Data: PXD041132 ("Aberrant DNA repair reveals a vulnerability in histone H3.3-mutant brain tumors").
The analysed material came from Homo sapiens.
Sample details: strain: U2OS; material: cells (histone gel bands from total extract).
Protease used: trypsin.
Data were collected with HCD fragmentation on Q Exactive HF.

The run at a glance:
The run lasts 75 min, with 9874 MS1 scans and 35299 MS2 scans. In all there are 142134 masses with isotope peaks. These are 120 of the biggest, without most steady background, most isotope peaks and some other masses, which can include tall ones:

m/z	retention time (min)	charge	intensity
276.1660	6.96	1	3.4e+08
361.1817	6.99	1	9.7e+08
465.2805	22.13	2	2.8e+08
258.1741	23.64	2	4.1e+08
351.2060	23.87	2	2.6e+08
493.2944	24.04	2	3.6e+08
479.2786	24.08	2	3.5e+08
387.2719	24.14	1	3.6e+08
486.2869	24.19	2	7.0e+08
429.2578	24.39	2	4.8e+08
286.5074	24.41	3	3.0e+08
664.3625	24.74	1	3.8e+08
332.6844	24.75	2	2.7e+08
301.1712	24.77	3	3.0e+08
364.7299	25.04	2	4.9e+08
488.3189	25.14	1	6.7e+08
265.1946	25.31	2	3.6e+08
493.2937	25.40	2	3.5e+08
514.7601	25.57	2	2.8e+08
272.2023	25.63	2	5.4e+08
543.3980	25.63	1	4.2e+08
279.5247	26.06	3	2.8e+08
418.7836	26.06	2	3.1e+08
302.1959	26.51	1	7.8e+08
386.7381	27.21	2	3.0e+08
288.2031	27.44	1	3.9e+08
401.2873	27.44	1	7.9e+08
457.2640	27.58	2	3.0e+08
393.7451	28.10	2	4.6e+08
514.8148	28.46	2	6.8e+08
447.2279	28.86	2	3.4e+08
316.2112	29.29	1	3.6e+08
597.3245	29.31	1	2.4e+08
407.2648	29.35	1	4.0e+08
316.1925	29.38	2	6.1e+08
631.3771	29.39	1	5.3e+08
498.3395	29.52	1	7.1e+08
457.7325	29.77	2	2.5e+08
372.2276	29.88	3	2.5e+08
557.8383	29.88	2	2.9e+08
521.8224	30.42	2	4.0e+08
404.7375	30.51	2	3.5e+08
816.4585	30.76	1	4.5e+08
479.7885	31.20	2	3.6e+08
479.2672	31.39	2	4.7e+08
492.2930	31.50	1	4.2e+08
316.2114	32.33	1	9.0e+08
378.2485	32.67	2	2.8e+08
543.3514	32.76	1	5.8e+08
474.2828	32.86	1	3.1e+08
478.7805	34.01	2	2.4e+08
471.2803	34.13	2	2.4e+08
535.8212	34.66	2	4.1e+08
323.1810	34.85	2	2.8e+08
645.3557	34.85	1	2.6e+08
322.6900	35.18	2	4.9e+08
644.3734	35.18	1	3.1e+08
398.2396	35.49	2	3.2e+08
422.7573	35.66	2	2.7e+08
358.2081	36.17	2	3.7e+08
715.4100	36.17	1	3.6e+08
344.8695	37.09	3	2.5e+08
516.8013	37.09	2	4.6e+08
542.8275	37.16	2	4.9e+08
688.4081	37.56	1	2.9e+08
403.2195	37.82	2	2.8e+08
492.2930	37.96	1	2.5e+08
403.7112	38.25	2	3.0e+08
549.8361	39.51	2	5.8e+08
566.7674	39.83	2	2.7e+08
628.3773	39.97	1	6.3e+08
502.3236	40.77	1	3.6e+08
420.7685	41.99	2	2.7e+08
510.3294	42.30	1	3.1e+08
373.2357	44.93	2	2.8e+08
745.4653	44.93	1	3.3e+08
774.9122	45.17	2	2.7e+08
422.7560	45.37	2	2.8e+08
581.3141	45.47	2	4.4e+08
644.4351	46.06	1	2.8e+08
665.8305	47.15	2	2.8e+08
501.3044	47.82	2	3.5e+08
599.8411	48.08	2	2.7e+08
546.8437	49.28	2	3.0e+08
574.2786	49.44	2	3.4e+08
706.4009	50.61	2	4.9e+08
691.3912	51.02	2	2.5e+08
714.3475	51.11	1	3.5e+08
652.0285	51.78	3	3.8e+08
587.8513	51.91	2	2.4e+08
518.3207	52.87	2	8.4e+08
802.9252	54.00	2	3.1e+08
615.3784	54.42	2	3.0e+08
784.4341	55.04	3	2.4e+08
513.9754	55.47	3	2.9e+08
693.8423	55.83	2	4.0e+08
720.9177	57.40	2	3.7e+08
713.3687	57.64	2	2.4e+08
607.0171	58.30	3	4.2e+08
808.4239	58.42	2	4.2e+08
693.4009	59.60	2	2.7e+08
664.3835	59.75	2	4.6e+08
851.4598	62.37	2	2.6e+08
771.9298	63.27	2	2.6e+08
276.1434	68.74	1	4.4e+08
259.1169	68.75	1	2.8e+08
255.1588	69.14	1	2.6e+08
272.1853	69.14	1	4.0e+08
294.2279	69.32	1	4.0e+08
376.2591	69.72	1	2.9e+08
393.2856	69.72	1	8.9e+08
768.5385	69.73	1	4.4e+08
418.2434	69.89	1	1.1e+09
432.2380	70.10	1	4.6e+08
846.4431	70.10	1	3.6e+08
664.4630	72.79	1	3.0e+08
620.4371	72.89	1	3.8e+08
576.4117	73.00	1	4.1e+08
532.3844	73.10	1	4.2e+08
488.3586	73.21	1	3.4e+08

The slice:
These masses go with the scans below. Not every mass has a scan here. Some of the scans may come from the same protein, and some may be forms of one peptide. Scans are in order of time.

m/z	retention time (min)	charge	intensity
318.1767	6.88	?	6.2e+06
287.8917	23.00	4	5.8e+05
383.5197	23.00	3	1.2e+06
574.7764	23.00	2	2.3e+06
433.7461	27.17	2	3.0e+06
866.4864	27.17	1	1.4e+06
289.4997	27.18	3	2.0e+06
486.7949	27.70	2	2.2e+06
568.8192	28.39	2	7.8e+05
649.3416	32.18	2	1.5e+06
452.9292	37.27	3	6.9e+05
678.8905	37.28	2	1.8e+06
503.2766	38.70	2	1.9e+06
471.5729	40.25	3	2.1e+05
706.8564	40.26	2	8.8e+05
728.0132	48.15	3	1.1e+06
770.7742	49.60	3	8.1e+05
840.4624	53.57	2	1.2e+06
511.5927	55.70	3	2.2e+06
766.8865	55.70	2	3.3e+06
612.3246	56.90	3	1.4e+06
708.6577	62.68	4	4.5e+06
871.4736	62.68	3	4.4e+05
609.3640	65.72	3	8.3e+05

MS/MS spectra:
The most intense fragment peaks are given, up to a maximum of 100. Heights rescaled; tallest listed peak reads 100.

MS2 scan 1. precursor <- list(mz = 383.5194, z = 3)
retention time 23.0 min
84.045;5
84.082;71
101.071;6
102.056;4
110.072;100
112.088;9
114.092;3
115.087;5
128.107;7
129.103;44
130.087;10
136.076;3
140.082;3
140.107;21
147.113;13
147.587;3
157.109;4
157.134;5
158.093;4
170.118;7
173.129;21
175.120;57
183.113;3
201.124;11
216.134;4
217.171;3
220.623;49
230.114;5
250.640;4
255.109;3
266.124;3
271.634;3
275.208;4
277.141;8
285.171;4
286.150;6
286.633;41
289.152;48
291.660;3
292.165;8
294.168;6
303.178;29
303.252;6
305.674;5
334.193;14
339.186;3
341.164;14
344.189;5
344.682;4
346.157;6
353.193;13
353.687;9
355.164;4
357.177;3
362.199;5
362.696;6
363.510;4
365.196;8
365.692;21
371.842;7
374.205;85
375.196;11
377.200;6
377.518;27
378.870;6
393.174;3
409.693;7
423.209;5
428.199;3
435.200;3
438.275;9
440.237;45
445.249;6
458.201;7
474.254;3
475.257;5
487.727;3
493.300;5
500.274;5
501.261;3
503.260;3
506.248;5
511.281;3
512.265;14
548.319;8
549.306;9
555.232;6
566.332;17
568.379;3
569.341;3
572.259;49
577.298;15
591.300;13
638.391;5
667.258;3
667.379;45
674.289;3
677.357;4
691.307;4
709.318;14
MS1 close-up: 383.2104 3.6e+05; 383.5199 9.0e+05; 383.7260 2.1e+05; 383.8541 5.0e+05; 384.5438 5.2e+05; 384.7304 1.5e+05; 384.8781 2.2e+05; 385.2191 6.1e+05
Interpretation: HRYDHHQR (confidence 99%)
Fragment ions: {"175.120": "y1", "303.178": "y2", "440.237": "y3", "220.623": "y3++", "577.298": "y4", "289.152": "y4++", "428.199": "y6++", "506.248": "y7++", "294.168": "b2", "147.587": "b2++", "572.259": "b4", "286.633": "b4++", "709.318": "b5", "355.164": "b5++", "487.727": "b7++", "157.109": "y1-H2O", "158.093": "y1-NH3", "286.150": "y2-NH3", "423.209": "y3-NH3", "277.141": "b2-NH3", "555.232": "b4-NH3", "691.307": "b5-H2O", "346.157": "b5-H2O++", "377.518": "precursor-H2O+++", "266.124": "int. HQ", "435.200": "int. RYD", "84.045": "imm. Q-NH3", "101.071": "imm. Q", "110.072": "imm. H", "112.088": "imm. R-NH3", "136.076": "imm. Y"}

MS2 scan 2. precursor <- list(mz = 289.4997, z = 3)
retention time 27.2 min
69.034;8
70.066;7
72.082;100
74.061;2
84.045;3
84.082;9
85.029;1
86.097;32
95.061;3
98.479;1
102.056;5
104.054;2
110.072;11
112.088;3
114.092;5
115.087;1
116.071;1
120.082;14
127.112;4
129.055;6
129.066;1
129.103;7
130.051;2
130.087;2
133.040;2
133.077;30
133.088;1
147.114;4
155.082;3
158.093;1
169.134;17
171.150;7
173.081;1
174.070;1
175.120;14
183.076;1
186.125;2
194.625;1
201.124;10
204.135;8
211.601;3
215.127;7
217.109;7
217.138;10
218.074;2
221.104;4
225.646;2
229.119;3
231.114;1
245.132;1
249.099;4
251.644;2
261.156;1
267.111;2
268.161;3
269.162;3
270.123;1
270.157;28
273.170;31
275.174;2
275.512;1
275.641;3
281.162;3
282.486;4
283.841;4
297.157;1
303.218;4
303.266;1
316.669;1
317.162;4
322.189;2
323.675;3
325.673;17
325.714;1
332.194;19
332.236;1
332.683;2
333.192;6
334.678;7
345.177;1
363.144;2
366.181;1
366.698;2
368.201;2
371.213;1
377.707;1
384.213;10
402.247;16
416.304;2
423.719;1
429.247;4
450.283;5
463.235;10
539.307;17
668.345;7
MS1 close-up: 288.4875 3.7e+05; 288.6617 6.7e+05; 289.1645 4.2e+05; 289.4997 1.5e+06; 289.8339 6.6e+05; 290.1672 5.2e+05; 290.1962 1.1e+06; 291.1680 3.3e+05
Interpretation: VVEHNIR (confidence 95%)
Fragment ions: {"175.120": "y1", "402.247": "y3", "539.307": "y4", "270.157": "y4++", "668.345": "y5", "334.678": "y5++", "384.213": "y6++", "158.093": "y1-NH3", "325.673": "y5-H2O++", "171.150": "a2", "201.124": "int. VE-CO", "229.119": "int. VE", "249.099": "int. EH-H2O", "267.111": "int. EH", "366.181": "int. VEH", "72.082": "imm. V", "84.045": "imm. E-H2O", "86.097": "imm. L/I", "102.056": "imm. E", "110.072": "imm. H", "112.088": "imm. R-NH3"}

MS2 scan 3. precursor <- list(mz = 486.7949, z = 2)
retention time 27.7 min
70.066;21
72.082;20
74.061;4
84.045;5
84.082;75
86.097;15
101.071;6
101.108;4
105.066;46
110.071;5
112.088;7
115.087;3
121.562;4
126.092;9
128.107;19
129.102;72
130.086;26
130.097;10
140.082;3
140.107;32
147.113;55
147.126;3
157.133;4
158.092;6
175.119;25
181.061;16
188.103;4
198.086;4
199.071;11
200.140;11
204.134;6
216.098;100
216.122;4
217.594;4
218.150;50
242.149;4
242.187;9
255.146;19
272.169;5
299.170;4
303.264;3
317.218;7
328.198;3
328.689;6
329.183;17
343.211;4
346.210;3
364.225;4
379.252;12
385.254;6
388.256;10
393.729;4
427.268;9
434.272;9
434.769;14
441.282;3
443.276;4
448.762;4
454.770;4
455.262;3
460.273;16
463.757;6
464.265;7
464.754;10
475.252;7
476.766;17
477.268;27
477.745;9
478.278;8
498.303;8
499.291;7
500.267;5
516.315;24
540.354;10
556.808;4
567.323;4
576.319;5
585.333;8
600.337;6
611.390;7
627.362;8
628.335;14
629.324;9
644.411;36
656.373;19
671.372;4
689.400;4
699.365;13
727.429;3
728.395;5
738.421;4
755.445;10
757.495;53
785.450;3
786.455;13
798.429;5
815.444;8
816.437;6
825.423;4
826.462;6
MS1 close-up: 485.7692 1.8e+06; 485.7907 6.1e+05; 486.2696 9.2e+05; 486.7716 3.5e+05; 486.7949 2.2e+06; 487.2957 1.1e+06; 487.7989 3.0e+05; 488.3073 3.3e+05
Interpretation: SQLKQAVAK (confidence 99%)
Fragment ions: {"147.113": "y1", "218.150": "y2", "317.218": "y3", "388.256": "y4", "516.315": "y5", "644.411": "y6", "757.495": "y7", "379.252": "y7++", "443.276": "y8++", "216.098": "b2", "329.183": "b3", "585.333": "b5", "656.373": "b6", "328.689": "b6++", "755.445": "b7", "129.102": "y1-H2O", "130.086": "y1-NH3", "200.140": "y2-H2O", "499.291": "y5-NH3", "434.769": "y8-NH3++", "198.086": "b2-H2O", "199.071": "b2-NH3", "567.323": "b5-H2O", "738.421": "b7-NH3", "188.103": "a2", "478.278": "precursor-NH3++", "242.149": "int. QL", "242.187": "int. LK", "299.170": "int. QAV", "328.198": "int. KQA", "427.268": "int. KQAV", "441.282": "int. LKQA", "498.303": "int. QLKQ", "72.082": "imm. V", "84.045": "imm. Q-NH3", "84.082": "imm. K-NH3", "86.097": "imm. L/I", "101.071": "imm. Q", "101.108": "imm. K"}

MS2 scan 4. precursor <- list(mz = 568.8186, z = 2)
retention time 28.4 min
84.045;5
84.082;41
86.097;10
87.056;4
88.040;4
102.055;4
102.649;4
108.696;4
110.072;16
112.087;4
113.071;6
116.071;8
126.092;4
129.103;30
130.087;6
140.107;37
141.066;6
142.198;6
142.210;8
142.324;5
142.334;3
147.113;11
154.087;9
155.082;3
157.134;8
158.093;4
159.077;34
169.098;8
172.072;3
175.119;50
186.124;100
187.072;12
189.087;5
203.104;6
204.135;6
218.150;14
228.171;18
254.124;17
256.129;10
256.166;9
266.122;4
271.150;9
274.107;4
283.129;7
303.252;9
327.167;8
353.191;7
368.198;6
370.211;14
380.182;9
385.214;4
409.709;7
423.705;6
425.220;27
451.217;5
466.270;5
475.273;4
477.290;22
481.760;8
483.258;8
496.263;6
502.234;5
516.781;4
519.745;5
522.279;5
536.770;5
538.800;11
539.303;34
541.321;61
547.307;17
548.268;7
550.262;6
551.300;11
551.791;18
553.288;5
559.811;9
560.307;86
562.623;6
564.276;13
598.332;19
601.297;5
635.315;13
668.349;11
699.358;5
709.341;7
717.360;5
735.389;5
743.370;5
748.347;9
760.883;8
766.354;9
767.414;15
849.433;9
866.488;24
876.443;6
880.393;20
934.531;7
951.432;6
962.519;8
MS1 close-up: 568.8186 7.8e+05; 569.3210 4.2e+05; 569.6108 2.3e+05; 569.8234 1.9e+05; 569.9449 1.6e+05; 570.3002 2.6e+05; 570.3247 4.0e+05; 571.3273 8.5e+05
Relative to scan 2, this peptide measures about 270.15 Da heavier. The peaks in common include scan 2's y1, y4 and y5.
Interpretation: NRVVEHNIR (confidence 99%)
Fragment ions: {"175.119": "y1", "539.303": "y4", "668.349": "y5", "767.414": "y6", "866.488": "y7", "271.150": "b2", "598.332": "b5", "735.389": "b6", "368.198": "b6++", "849.433": "b7", "425.220": "b7++", "962.519": "b8", "481.760": "b8++", "158.093": "y1-NH3", "385.214": "y3-NH3", "522.279": "y4-NH3", "254.124": "b2-NH3", "353.191": "b3-NH3", "87.056": "a1", "559.811": "precursor-H2O++", "560.307": "precursor-NH3++", "84.045": "imm. E-H2O", "86.097": "imm. L/I", "102.055": "imm. E", "110.072": "imm. H", "112.087": "imm. R-NH3"}

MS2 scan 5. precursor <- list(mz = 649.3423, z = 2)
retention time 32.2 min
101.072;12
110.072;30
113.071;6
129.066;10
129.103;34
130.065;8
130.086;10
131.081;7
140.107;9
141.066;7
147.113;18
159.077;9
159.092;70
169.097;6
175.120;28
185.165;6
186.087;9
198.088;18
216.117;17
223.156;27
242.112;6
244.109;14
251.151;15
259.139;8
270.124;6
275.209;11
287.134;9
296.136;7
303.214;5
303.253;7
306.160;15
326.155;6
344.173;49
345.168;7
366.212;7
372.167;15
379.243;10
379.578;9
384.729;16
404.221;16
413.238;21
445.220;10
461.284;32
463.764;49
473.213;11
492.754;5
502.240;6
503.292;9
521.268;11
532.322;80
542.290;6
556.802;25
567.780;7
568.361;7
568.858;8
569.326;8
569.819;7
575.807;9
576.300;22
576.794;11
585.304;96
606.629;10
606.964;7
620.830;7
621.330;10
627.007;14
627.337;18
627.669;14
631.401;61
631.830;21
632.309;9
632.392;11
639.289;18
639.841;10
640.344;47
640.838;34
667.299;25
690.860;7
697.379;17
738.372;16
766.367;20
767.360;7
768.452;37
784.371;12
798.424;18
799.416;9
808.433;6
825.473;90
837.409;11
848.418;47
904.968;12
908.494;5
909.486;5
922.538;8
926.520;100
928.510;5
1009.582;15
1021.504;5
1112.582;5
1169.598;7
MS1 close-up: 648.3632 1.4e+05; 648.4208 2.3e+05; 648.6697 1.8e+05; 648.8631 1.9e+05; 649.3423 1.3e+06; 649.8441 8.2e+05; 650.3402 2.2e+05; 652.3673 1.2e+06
Interpretation: GAGWTGHVAGTRK (confidence 99%)
Fragment ions: {"147.113": "y1", "303.214": "y2", "461.284": "y4", "532.322": "y5", "631.401": "y6", "768.452": "y7", "384.729": "y7++", "825.473": "y8", "413.238": "y8++", "926.520": "y9", "463.764": "y9++", "1112.582": "y10", "556.802": "y10++", "585.304": "y11++", "620.830": "y12++", "129.066": "b2", "186.087": "b3", "372.167": "b4", "473.213": "b5", "667.299": "b7", "766.367": "b8", "837.409": "b9", "576.300": "b12++", "129.103": "y1-H2O", "130.086": "y1-NH3", "808.433": "y8-NH3", "908.494": "y9-H2O", "909.486": "y9-NH3", "576.794": "y11-NH3++", "567.780": "b12-NH3++", "101.072": "a2", "344.173": "a4", "445.220": "a5", "738.372": "a8", "640.344": "precursor-H2O++", "640.838": "precursor-NH3++", "131.081": "int. TG-CO", "141.066": "int. TG-H2O", "159.077": "int. TG", "244.109": "int. GW", "296.136": "int. TGH", "110.072": "imm. H", "159.092": "imm. W", "621.330": "y12++ 13C"}

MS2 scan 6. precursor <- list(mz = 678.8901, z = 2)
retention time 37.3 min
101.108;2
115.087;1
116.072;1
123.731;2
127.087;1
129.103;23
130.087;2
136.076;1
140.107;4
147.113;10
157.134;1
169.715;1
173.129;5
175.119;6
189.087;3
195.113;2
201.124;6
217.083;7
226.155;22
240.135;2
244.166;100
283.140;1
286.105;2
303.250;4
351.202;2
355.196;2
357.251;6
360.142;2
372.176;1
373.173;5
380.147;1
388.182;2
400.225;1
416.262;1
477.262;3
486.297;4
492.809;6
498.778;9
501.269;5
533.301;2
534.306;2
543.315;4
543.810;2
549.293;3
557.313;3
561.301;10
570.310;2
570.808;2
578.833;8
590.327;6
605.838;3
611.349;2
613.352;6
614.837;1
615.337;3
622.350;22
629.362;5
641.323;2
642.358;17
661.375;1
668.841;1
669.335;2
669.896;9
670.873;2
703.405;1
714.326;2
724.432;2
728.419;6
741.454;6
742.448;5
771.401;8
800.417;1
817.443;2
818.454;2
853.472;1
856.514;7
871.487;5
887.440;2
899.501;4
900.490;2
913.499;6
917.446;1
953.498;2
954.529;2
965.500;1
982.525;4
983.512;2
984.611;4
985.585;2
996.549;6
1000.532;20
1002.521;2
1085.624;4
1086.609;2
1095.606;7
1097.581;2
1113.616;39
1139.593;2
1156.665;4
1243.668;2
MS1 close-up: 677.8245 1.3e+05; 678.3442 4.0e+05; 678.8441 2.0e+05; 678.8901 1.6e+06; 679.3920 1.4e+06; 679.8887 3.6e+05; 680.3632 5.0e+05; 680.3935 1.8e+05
Interpretation: ISGDKKLEEIPK (confidence 99%)
Fragment ions: {"147.113": "y1", "244.166": "y2", "357.251": "y3", "486.297": "y4", "615.337": "y5", "728.419": "y6", "856.514": "y7", "984.611": "y8", "492.809": "y8++", "1156.665": "y10", "578.833": "y10++", "622.350": "y11++", "201.124": "b2", "373.173": "b4", "501.269": "b5", "629.362": "b6", "742.448": "b7", "871.487": "b8", "1000.532": "b9", "1113.616": "b10", "557.313": "b10++", "605.838": "b11++", "129.103": "y1-H2O", "130.087": "y1-NH3", "226.155": "y2-H2O", "240.135": "b3-H2O", "611.349": "b6-H2O", "724.432": "b7-H2O", "853.472": "b8-H2O", "982.525": "b9-H2O", "983.512": "b9-NH3", "1095.606": "b10-H2O", "173.129": "a2", "1085.624": "a10", "372.176": "int. LEE", "388.182": "int. SGDK", "101.108": "imm. K"}

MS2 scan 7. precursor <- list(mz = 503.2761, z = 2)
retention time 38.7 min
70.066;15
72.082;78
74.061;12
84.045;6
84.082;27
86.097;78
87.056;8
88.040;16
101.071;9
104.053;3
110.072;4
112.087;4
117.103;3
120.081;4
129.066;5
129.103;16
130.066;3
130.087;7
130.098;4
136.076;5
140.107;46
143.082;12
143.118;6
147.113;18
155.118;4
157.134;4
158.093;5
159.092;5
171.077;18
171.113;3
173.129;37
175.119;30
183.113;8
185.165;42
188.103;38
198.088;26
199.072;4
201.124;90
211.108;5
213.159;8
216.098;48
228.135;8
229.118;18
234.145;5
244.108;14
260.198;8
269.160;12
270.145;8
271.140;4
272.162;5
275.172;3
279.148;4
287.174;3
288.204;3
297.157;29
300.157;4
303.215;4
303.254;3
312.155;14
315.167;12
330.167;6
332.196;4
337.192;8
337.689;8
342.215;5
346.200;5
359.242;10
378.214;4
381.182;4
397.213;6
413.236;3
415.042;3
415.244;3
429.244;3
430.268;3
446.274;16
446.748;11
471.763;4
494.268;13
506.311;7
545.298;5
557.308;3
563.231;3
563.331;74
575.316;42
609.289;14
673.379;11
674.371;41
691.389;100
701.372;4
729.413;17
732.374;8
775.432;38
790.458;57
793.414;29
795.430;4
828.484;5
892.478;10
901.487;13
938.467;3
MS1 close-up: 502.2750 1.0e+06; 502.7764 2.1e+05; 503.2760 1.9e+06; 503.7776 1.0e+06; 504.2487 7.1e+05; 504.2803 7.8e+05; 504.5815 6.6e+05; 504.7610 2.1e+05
Interpretation: NTVQGFK(prop)R (confidence 90%)
Fragment ions: {"175.119": "y1", "359.242": "y2", "506.311": "y3", "563.331": "y4", "691.389": "y5", "346.200": "y5++", "790.458": "y6", "216.098": "b2", "315.167": "b3", "158.093": "y1-NH3", "342.215": "y2-NH3", "674.371": "y5-NH3", "337.689": "y5-NH3++", "198.088": "b2-H2O", "199.072": "b2-NH3", "297.157": "b3-H2O", "87.056": "a1", "188.103": "a2", "287.174": "a3", "494.268": "precursor-H2O++", "72.082": "imm. V", "74.061": "imm. T", "84.045": "imm. Q-NH3", "101.071": "imm. Q", "112.087": "imm. R-NH3", "120.081": "imm. F"}

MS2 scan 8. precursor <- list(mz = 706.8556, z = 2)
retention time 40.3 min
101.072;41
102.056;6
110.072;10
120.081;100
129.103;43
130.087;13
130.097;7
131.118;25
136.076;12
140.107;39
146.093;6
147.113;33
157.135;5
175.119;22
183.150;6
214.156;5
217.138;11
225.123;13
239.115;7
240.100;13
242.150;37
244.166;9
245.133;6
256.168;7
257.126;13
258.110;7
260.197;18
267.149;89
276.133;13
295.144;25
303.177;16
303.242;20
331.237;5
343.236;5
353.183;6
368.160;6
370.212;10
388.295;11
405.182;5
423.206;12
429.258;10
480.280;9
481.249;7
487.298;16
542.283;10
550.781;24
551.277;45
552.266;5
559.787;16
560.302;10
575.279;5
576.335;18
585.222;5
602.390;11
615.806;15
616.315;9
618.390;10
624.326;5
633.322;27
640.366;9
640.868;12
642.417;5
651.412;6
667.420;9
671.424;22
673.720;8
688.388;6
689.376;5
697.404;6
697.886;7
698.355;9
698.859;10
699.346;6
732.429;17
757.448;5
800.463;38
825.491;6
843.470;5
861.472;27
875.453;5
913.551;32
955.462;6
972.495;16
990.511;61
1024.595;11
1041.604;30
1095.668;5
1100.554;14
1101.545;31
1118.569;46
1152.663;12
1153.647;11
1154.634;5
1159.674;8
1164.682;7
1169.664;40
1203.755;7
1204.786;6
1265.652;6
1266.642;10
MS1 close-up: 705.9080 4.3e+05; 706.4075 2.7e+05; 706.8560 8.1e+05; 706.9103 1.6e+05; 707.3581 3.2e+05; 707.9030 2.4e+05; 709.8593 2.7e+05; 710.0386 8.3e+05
Interpretation: FFQEENTEKLK (confidence 99%)
Fragment ions: {"147.113": "y1", "260.197": "y2", "388.295": "y3", "618.390": "y5", "732.429": "y6", "861.472": "y7", "990.511": "y8", "1118.569": "y9", "559.787": "y9++", "1265.652": "y10", "633.322": "y10++", "295.144": "b2", "423.206": "b3", "129.103": "y1-H2O", "130.087": "y1-NH3", "843.470": "y7-H2O", "972.495": "y8-H2O", "1100.554": "y9-H2O", "1101.545": "y9-NH3", "550.781": "y9-H2O++", "551.277": "y9-NH3++", "624.326": "y10-H2O++", "267.149": "a2", "698.355": "precursor-NH3++", "240.100": "int. QE-H2O", "258.110": "int. QE", "276.133": "int. FQ", "101.072": "imm. Q", "102.056": "imm. E", "120.081": "imm. F", "698.859": "precursor-NH3++ 13C"}

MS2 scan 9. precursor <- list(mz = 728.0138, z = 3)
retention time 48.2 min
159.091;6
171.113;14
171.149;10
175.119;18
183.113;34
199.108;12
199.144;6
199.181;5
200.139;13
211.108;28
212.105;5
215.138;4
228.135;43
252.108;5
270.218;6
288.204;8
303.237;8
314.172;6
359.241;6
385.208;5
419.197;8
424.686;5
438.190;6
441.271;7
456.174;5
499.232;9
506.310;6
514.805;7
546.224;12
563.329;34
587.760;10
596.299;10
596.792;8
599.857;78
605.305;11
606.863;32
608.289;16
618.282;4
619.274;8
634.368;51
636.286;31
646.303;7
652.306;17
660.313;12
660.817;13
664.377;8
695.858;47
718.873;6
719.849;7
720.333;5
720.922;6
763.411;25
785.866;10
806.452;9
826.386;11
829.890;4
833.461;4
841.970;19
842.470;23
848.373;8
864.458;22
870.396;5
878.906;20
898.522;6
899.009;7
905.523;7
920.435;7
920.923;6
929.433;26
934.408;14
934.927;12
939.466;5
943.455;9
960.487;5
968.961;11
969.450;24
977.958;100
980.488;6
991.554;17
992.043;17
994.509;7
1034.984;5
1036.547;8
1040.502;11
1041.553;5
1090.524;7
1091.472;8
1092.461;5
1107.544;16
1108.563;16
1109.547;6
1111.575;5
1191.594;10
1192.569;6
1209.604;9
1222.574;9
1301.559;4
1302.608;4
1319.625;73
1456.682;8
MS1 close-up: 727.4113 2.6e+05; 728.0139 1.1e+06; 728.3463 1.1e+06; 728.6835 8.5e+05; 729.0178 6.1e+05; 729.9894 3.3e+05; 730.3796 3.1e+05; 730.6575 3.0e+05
Interpretation: LNPTWNHPDQDTEAGFK(prop)R (confidence 90%)
Fragment ions: {"175.119": "y1", "359.241": "y2", "506.310": "y3", "563.329": "y4", "634.368": "y5", "763.411": "y6", "864.458": "y7", "1107.544": "y9", "1222.574": "y10", "1319.625": "y11", "660.313": "y11++", "1456.682": "y12", "785.866": "y13++", "878.906": "y14++", "929.433": "y15++", "977.958": "y16++", "652.306": "y16+++", "1034.984": "y17++", "228.135": "b2", "1090.524": "y9-NH3", "1302.608": "y11-NH3", "720.333": "y12-NH3++", "870.396": "y14-NH3++", "920.435": "y15-H2O++", "920.923": "y15-NH3++", "968.961": "y16-H2O++", "969.450": "y16-NH3++", "211.108": "b2-NH3", "1301.559": "b11-NH3", "200.139": "a2", "171.113": "int. PT-CO", "199.108": "int. PT", "212.105": "int. NP", "252.108": "int. NH", "438.190": "int. WNH", "456.174": "int. PDQD", "499.232": "int. NPTW", "636.286": "int. PTWNH", "159.091": "imm. W", "660.817": "y11++ 13C"}

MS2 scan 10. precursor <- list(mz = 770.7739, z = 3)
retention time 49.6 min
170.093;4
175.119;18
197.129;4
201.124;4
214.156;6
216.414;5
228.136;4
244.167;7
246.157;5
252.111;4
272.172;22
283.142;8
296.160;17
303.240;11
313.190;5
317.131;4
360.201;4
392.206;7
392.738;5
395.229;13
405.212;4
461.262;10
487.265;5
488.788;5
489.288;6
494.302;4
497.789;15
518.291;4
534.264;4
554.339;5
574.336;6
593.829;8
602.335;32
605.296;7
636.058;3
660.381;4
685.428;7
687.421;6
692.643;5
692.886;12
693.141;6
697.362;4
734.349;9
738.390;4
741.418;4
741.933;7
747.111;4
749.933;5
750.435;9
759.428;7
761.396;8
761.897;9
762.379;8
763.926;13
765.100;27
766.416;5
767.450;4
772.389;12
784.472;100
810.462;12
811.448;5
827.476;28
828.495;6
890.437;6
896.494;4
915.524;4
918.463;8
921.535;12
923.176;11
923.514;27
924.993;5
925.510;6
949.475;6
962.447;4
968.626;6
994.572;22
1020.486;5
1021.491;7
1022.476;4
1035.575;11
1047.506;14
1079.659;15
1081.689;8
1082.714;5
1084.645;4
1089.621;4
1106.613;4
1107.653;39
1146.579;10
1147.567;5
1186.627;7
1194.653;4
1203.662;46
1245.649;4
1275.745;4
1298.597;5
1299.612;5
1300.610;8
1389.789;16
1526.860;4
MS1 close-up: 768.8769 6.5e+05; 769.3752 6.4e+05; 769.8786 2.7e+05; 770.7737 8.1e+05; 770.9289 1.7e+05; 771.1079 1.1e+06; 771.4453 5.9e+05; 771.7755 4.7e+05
Interpretation: QVRPVTEK(prop)LPANHPLLTGQR (confidence 90%)
Fragment ions: {"175.119": "y1", "360.201": "y3", "574.336": "y5", "687.421": "y6", "784.472": "y7", "392.738": "y7++", "921.535": "y8", "461.262": "y8++", "1035.575": "y9", "518.291": "y9++", "1106.613": "y10", "1203.662": "y11", "602.335": "y11++", "915.524": "y16++", "228.136": "b2", "810.462": "b7", "994.572": "b8", "497.789": "b8++", "1107.653": "b9", "554.339": "b9++", "1275.745": "b11", "1389.789": "b12", "1526.860": "b13", "763.926": "b13++", "767.450": "y7-NH3", "1186.627": "y11-NH3", "593.829": "y11-NH3++", "741.933": "y13-H2O++", "488.788": "b8-H2O++", "1079.659": "a9", "765.100": "precursor-NH3+++", "197.129": "int. PV", "201.124": "int. VT", "252.111": "int. NH", "283.142": "int. PAN"}

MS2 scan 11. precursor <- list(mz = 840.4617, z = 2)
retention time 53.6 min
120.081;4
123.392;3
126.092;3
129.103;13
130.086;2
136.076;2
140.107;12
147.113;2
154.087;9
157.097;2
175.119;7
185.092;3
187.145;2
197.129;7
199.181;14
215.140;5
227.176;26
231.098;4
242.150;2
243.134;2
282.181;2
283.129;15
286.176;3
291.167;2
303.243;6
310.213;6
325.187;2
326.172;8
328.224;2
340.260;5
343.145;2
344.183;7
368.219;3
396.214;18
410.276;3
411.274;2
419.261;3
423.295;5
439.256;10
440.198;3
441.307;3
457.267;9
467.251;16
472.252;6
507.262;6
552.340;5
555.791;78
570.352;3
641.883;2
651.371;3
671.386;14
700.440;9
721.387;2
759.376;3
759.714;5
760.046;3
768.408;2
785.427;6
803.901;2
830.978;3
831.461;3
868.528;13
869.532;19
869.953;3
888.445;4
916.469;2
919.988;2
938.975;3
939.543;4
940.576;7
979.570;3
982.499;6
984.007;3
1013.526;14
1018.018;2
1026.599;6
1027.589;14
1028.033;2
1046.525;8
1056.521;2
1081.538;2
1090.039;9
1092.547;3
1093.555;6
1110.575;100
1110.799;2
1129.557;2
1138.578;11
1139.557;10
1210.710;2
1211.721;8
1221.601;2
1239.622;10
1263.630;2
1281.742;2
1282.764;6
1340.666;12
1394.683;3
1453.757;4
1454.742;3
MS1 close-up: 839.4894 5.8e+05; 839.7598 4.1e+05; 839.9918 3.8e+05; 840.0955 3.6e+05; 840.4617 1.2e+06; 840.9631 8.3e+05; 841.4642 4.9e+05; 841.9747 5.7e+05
Interpretation: ILLTEPPMNPTK(prop)NR (confidence 90%)
Fragment ions: {"175.119": "y1", "671.386": "y5", "785.427": "y6", "916.469": "y7", "1013.526": "y8", "507.262": "y8++", "1110.575": "y9", "555.791": "y9++", "1239.622": "y10", "1340.666": "y11", "1453.757": "y12", "227.176": "b2", "340.260": "b3", "441.307": "b4", "570.352": "b5", "768.408": "y6-NH3", "1093.555": "y9-NH3", "1221.601": "y10-H2O", "423.295": "b4-H2O", "552.340": "b5-H2O", "199.181": "a2", "831.461": "precursor-H2O++", "187.145": "int. LT-CO", "197.129": "int. LT-H2O", "215.140": "int. LT", "231.098": "int. TE", "286.176": "int. TK(prop)", "310.213": "int. LLT-H2O", "326.172": "int. LTE-H2O", "328.224": "int. LLT", "343.145": "int. PMN", "344.183": "int. LTE", "440.198": "int. PPMN", "457.267": "int. LLTE"}

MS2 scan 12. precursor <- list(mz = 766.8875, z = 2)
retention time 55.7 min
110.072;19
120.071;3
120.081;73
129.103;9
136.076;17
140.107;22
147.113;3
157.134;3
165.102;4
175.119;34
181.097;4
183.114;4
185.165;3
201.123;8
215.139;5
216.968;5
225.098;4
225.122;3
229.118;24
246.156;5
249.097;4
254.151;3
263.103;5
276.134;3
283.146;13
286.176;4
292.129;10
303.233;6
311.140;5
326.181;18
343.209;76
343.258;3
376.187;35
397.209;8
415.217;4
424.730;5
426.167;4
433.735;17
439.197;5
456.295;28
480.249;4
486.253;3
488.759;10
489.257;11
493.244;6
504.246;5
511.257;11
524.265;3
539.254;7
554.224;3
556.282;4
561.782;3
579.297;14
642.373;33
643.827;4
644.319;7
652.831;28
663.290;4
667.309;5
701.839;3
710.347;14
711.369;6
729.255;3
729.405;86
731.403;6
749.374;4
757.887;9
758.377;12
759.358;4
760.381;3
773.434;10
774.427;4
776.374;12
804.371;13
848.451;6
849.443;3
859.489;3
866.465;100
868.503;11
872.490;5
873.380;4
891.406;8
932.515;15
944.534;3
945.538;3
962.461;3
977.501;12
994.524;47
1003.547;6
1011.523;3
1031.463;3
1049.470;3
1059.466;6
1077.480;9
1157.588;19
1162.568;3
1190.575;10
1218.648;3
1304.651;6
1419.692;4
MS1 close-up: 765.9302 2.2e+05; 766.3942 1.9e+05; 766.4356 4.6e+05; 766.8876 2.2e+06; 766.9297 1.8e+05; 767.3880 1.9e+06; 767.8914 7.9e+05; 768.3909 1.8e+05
Interpretation: LDFYQHSWLPAR (confidence 99%)
Fragment ions: {"175.119": "y1", "246.156": "y2", "343.209": "y3", "456.295": "y4", "642.373": "y5", "729.405": "y6", "866.465": "y7", "433.735": "y7++", "994.524": "y8", "1157.588": "y9", "579.297": "y9++", "1304.651": "y10", "652.831": "y10++", "1419.692": "y11", "710.347": "y11++", "229.118": "b2", "376.187": "b3", "539.254": "b4", "667.309": "b5", "804.371": "b6", "891.406": "b7", "1077.480": "b8", "1190.575": "b9", "644.319": "b10++", "326.181": "y3-NH3", "848.451": "y7-H2O", "849.443": "y7-NH3", "424.730": "y7-H2O++", "977.501": "y8-NH3", "488.759": "y8-H2O++", "489.257": "y8-NH3++", "643.827": "y10-H2O++", "701.839": "y11-NH3++", "1059.466": "b8-H2O", "201.123": "a2", "511.257": "a4", "776.374": "a6", "1162.568": "a9", "757.887": "precursor-H2O++", "758.377": "precursor-NH3++", "225.098": "int. HS", "263.103": "int. DF", "283.146": "int. FY-CO", "292.129": "int. YQ", "311.140": "int. FY", "426.167": "int. DFY", "439.197": "int. FYQ", "524.265": "int. HSWL", "554.224": "int. DFYQ", "110.072": "imm. H", "120.081": "imm. F", "136.076": "imm. Y"}

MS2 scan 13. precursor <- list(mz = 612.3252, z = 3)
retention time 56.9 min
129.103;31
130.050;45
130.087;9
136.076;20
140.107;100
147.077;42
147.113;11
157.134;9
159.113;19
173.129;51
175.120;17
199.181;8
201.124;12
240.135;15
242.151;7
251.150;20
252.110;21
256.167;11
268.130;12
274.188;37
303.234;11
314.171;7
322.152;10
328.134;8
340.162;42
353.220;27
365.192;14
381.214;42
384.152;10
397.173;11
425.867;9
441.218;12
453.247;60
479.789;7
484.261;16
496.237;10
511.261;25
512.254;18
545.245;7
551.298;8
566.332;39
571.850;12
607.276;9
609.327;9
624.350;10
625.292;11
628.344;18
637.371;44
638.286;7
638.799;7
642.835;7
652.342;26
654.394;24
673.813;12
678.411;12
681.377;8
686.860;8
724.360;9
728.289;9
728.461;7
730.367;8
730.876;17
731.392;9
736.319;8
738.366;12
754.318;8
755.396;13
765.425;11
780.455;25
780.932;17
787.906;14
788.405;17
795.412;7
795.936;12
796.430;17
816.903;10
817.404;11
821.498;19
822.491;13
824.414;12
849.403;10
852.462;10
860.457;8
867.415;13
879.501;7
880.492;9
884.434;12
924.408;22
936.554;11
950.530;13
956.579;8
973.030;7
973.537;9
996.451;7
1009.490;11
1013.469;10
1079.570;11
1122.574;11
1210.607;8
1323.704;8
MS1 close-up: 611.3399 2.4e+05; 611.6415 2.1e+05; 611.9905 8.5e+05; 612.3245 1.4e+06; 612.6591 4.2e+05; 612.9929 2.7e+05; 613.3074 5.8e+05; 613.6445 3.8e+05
Interpretation: TTHLIAK(prop)EEMIHNLQ as its M+1 isotope (confidence 90%)
Fragment ions: {"147.077": "y1", "511.261": "y4", "624.350": "y5", "755.396": "y6", "884.434": "y7", "1013.469": "y8", "340.162": "b3", "453.247": "b4", "566.332": "b5", "637.371": "b6", "821.498": "b7", "950.530": "b8", "1079.570": "b9", "1210.607": "b10", "1323.704": "b11", "730.876": "b12++", "787.906": "b13++", "130.050": "y1-NH3", "242.151": "y2-H2O", "738.366": "y6-NH3", "867.415": "y7-NH3", "996.451": "y8-NH3", "322.152": "b3-H2O", "365.192": "int. IHN", "496.237": "int. MIHN", "788.405": "b13++ 13C"}

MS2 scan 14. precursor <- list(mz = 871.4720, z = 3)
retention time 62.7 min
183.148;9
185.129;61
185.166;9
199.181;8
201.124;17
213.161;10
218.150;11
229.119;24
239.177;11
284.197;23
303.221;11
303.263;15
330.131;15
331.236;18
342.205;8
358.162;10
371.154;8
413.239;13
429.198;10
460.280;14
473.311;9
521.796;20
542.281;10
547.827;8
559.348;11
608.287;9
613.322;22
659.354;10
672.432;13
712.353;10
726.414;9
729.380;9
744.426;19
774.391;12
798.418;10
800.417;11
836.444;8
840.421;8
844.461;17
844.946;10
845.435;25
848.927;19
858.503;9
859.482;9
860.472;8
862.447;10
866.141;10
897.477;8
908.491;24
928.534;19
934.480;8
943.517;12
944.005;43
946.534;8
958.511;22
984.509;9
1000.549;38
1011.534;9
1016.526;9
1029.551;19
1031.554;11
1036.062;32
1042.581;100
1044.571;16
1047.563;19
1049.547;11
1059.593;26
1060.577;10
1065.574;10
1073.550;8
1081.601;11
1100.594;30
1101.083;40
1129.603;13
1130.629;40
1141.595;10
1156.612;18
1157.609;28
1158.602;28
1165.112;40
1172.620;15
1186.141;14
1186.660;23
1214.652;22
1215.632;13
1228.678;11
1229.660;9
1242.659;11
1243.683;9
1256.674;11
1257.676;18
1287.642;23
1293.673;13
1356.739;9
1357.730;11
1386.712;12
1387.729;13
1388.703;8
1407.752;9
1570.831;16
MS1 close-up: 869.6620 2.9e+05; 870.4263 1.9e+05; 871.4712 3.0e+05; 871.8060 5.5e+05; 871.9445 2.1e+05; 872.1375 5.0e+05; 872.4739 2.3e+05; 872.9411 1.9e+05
Interpretation: ALVEEALAQRFQVDPSGEIVELAK (confidence 99%)
Fragment ions: {"218.150": "y2", "331.236": "y3", "460.280": "y4", "559.348": "y5", "672.432": "y6", "858.503": "y8", "1042.581": "y10", "521.796": "y10++", "1157.609": "y11", "1256.674": "y12", "844.461": "y15++", "908.491": "y16++", "944.005": "y17++", "1000.549": "y18++", "1036.062": "y19++", "1100.594": "y20++", "1165.112": "y21++", "1214.652": "y22++", "185.129": "b2", "284.197": "b3", "413.239": "b4", "542.281": "b5", "613.322": "b6", "726.414": "b7", "1081.601": "b10", "1228.678": "b11", "1356.739": "b12", "1570.831": "b14", "1141.595": "b21++", "201.124": "y2-NH3", "1156.612": "y21-NH3++", "897.477": "b17-H2O++", "185.166": "int. LV-CO", "213.161": "int. LV", "229.119": "int. VE", "330.131": "int. EEA", "342.205": "int. LVE", "358.162": "int. VEE", "429.198": "int. VEEA"}

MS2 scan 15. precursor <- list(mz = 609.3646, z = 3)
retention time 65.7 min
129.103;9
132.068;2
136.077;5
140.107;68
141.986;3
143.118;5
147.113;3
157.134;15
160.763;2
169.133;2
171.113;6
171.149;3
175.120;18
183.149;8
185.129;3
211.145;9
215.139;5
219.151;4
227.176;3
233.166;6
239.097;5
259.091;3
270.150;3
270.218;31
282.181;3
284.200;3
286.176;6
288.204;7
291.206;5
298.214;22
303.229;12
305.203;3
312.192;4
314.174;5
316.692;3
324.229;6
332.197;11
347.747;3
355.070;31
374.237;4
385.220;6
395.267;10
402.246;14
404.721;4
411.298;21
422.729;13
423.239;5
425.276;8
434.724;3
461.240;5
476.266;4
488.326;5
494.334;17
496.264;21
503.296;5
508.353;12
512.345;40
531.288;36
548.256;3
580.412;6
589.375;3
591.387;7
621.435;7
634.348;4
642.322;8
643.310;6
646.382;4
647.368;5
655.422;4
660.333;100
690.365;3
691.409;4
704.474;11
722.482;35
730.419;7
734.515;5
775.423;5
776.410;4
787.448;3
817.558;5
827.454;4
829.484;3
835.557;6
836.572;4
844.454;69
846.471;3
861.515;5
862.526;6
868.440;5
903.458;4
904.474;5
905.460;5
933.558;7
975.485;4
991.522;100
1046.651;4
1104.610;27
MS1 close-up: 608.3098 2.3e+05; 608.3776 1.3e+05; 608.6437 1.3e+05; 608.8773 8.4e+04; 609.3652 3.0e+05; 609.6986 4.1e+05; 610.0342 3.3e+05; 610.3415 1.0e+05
Interpretation: K(prop)ILTPIIFK(prop)EENLR (confidence 70%) / (prop)-KILTPIIFK(prop)EENLR (confidence 15%)
The peaks do not settle the modification site.
Fragment ions (top candidate): {"175.120": "y1", "288.204": "y2", "402.246": "y3", "531.288": "y4", "660.333": "y5", "844.454": "y6", "422.729": "y6++", "991.522": "y7", "496.264": "y7++", "1104.610": "y8", "298.214": "b2", "411.298": "b3", "512.345": "b4", "305.203": "b5++", "722.482": "b6", "835.557": "b7", "385.220": "y3-NH3", "642.322": "y5-H2O", "643.310": "y5-NH3", "494.334": "b4-H2O", "591.387": "b5-H2O", "704.474": "b6-H2O", "817.558": "b7-H2O", "157.134": "a1", "270.218": "a2", "183.149": "int. PI-CO", "211.145": "int. PI", "215.139": "int. LT", "227.176": "int. IL", "259.091": "int. EE", "286.176": "int. K(prop)E-CO", "312.192": "int. LTP", "314.174": "int. K(prop)E", "324.229": "int. PII", "332.197": "int. FK(prop)", "425.276": "int. ILTP", "461.240": "int. FK(prop)E", "655.422": "int. PIIFK(prop)"}

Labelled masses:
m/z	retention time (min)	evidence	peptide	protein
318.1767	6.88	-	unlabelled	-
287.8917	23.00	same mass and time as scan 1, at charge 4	HRYDHHQR	MYG1
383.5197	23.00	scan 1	HRYDHHQR	MYG1
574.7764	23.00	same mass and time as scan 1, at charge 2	HRYDHHQR	MYG1
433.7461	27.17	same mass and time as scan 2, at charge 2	VVEHNIR	PSMD12
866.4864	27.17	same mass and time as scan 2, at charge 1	VVEHNIR	PSMD12
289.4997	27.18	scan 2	VVEHNIR	PSMD12
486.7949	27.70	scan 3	SQLKQAVAK	PSMD12
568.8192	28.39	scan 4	NRVVEHNIR	PSMD12
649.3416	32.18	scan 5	GAGWTGHVAGTRK	QPRT
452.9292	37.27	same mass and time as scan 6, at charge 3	ISGDKKLEEIPK	PSMD12
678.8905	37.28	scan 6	ISGDKKLEEIPK	PSMD12
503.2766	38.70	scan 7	NTVQGFK(prop)R	HSPA4
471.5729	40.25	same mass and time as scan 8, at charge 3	FFQEENTEKLK	PSMD12
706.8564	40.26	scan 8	FFQEENTEKLK	PSMD12
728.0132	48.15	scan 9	LNPTWNHPDQDTEAGFK(prop)R	MYG1
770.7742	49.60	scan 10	QVRPVTEK(prop)LPANHPLLTGQR	ATP6V1A
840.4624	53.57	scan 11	ILLTEPPMNPTK(prop)NR	ACTR2
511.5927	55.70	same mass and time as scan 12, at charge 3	LDFYQHSWLPAR	MYG1
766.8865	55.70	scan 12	LDFYQHSWLPAR	MYG1
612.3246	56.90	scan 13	TTHLIAK(prop)EEMIHNLQ as its M+1 isotope	PSMD12
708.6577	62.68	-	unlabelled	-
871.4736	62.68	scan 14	ALVEEALAQRFQVDPSGEIVELAK	MYG1
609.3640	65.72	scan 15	K(prop)ILTPIIFK(prop)EENLR (site uncertain)	MRPS22

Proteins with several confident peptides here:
- Scans 1, 9, 12 and 14: 4 peptides of MYG1 exonuclease (MYG1, Q9HB07). These scans cover residues 103-110, 202-219 and 232-267 of its 376 residues.
- Scans 2, 3, 4, 6, 8 and 13: 6 peptides of 26S proteasome non-ATPase regulatory subunit 12 (PSMD12, O00232). These scans cover residues 95-103, 213-223, 290-301, 356-364 and 442-456 of its 456 residues.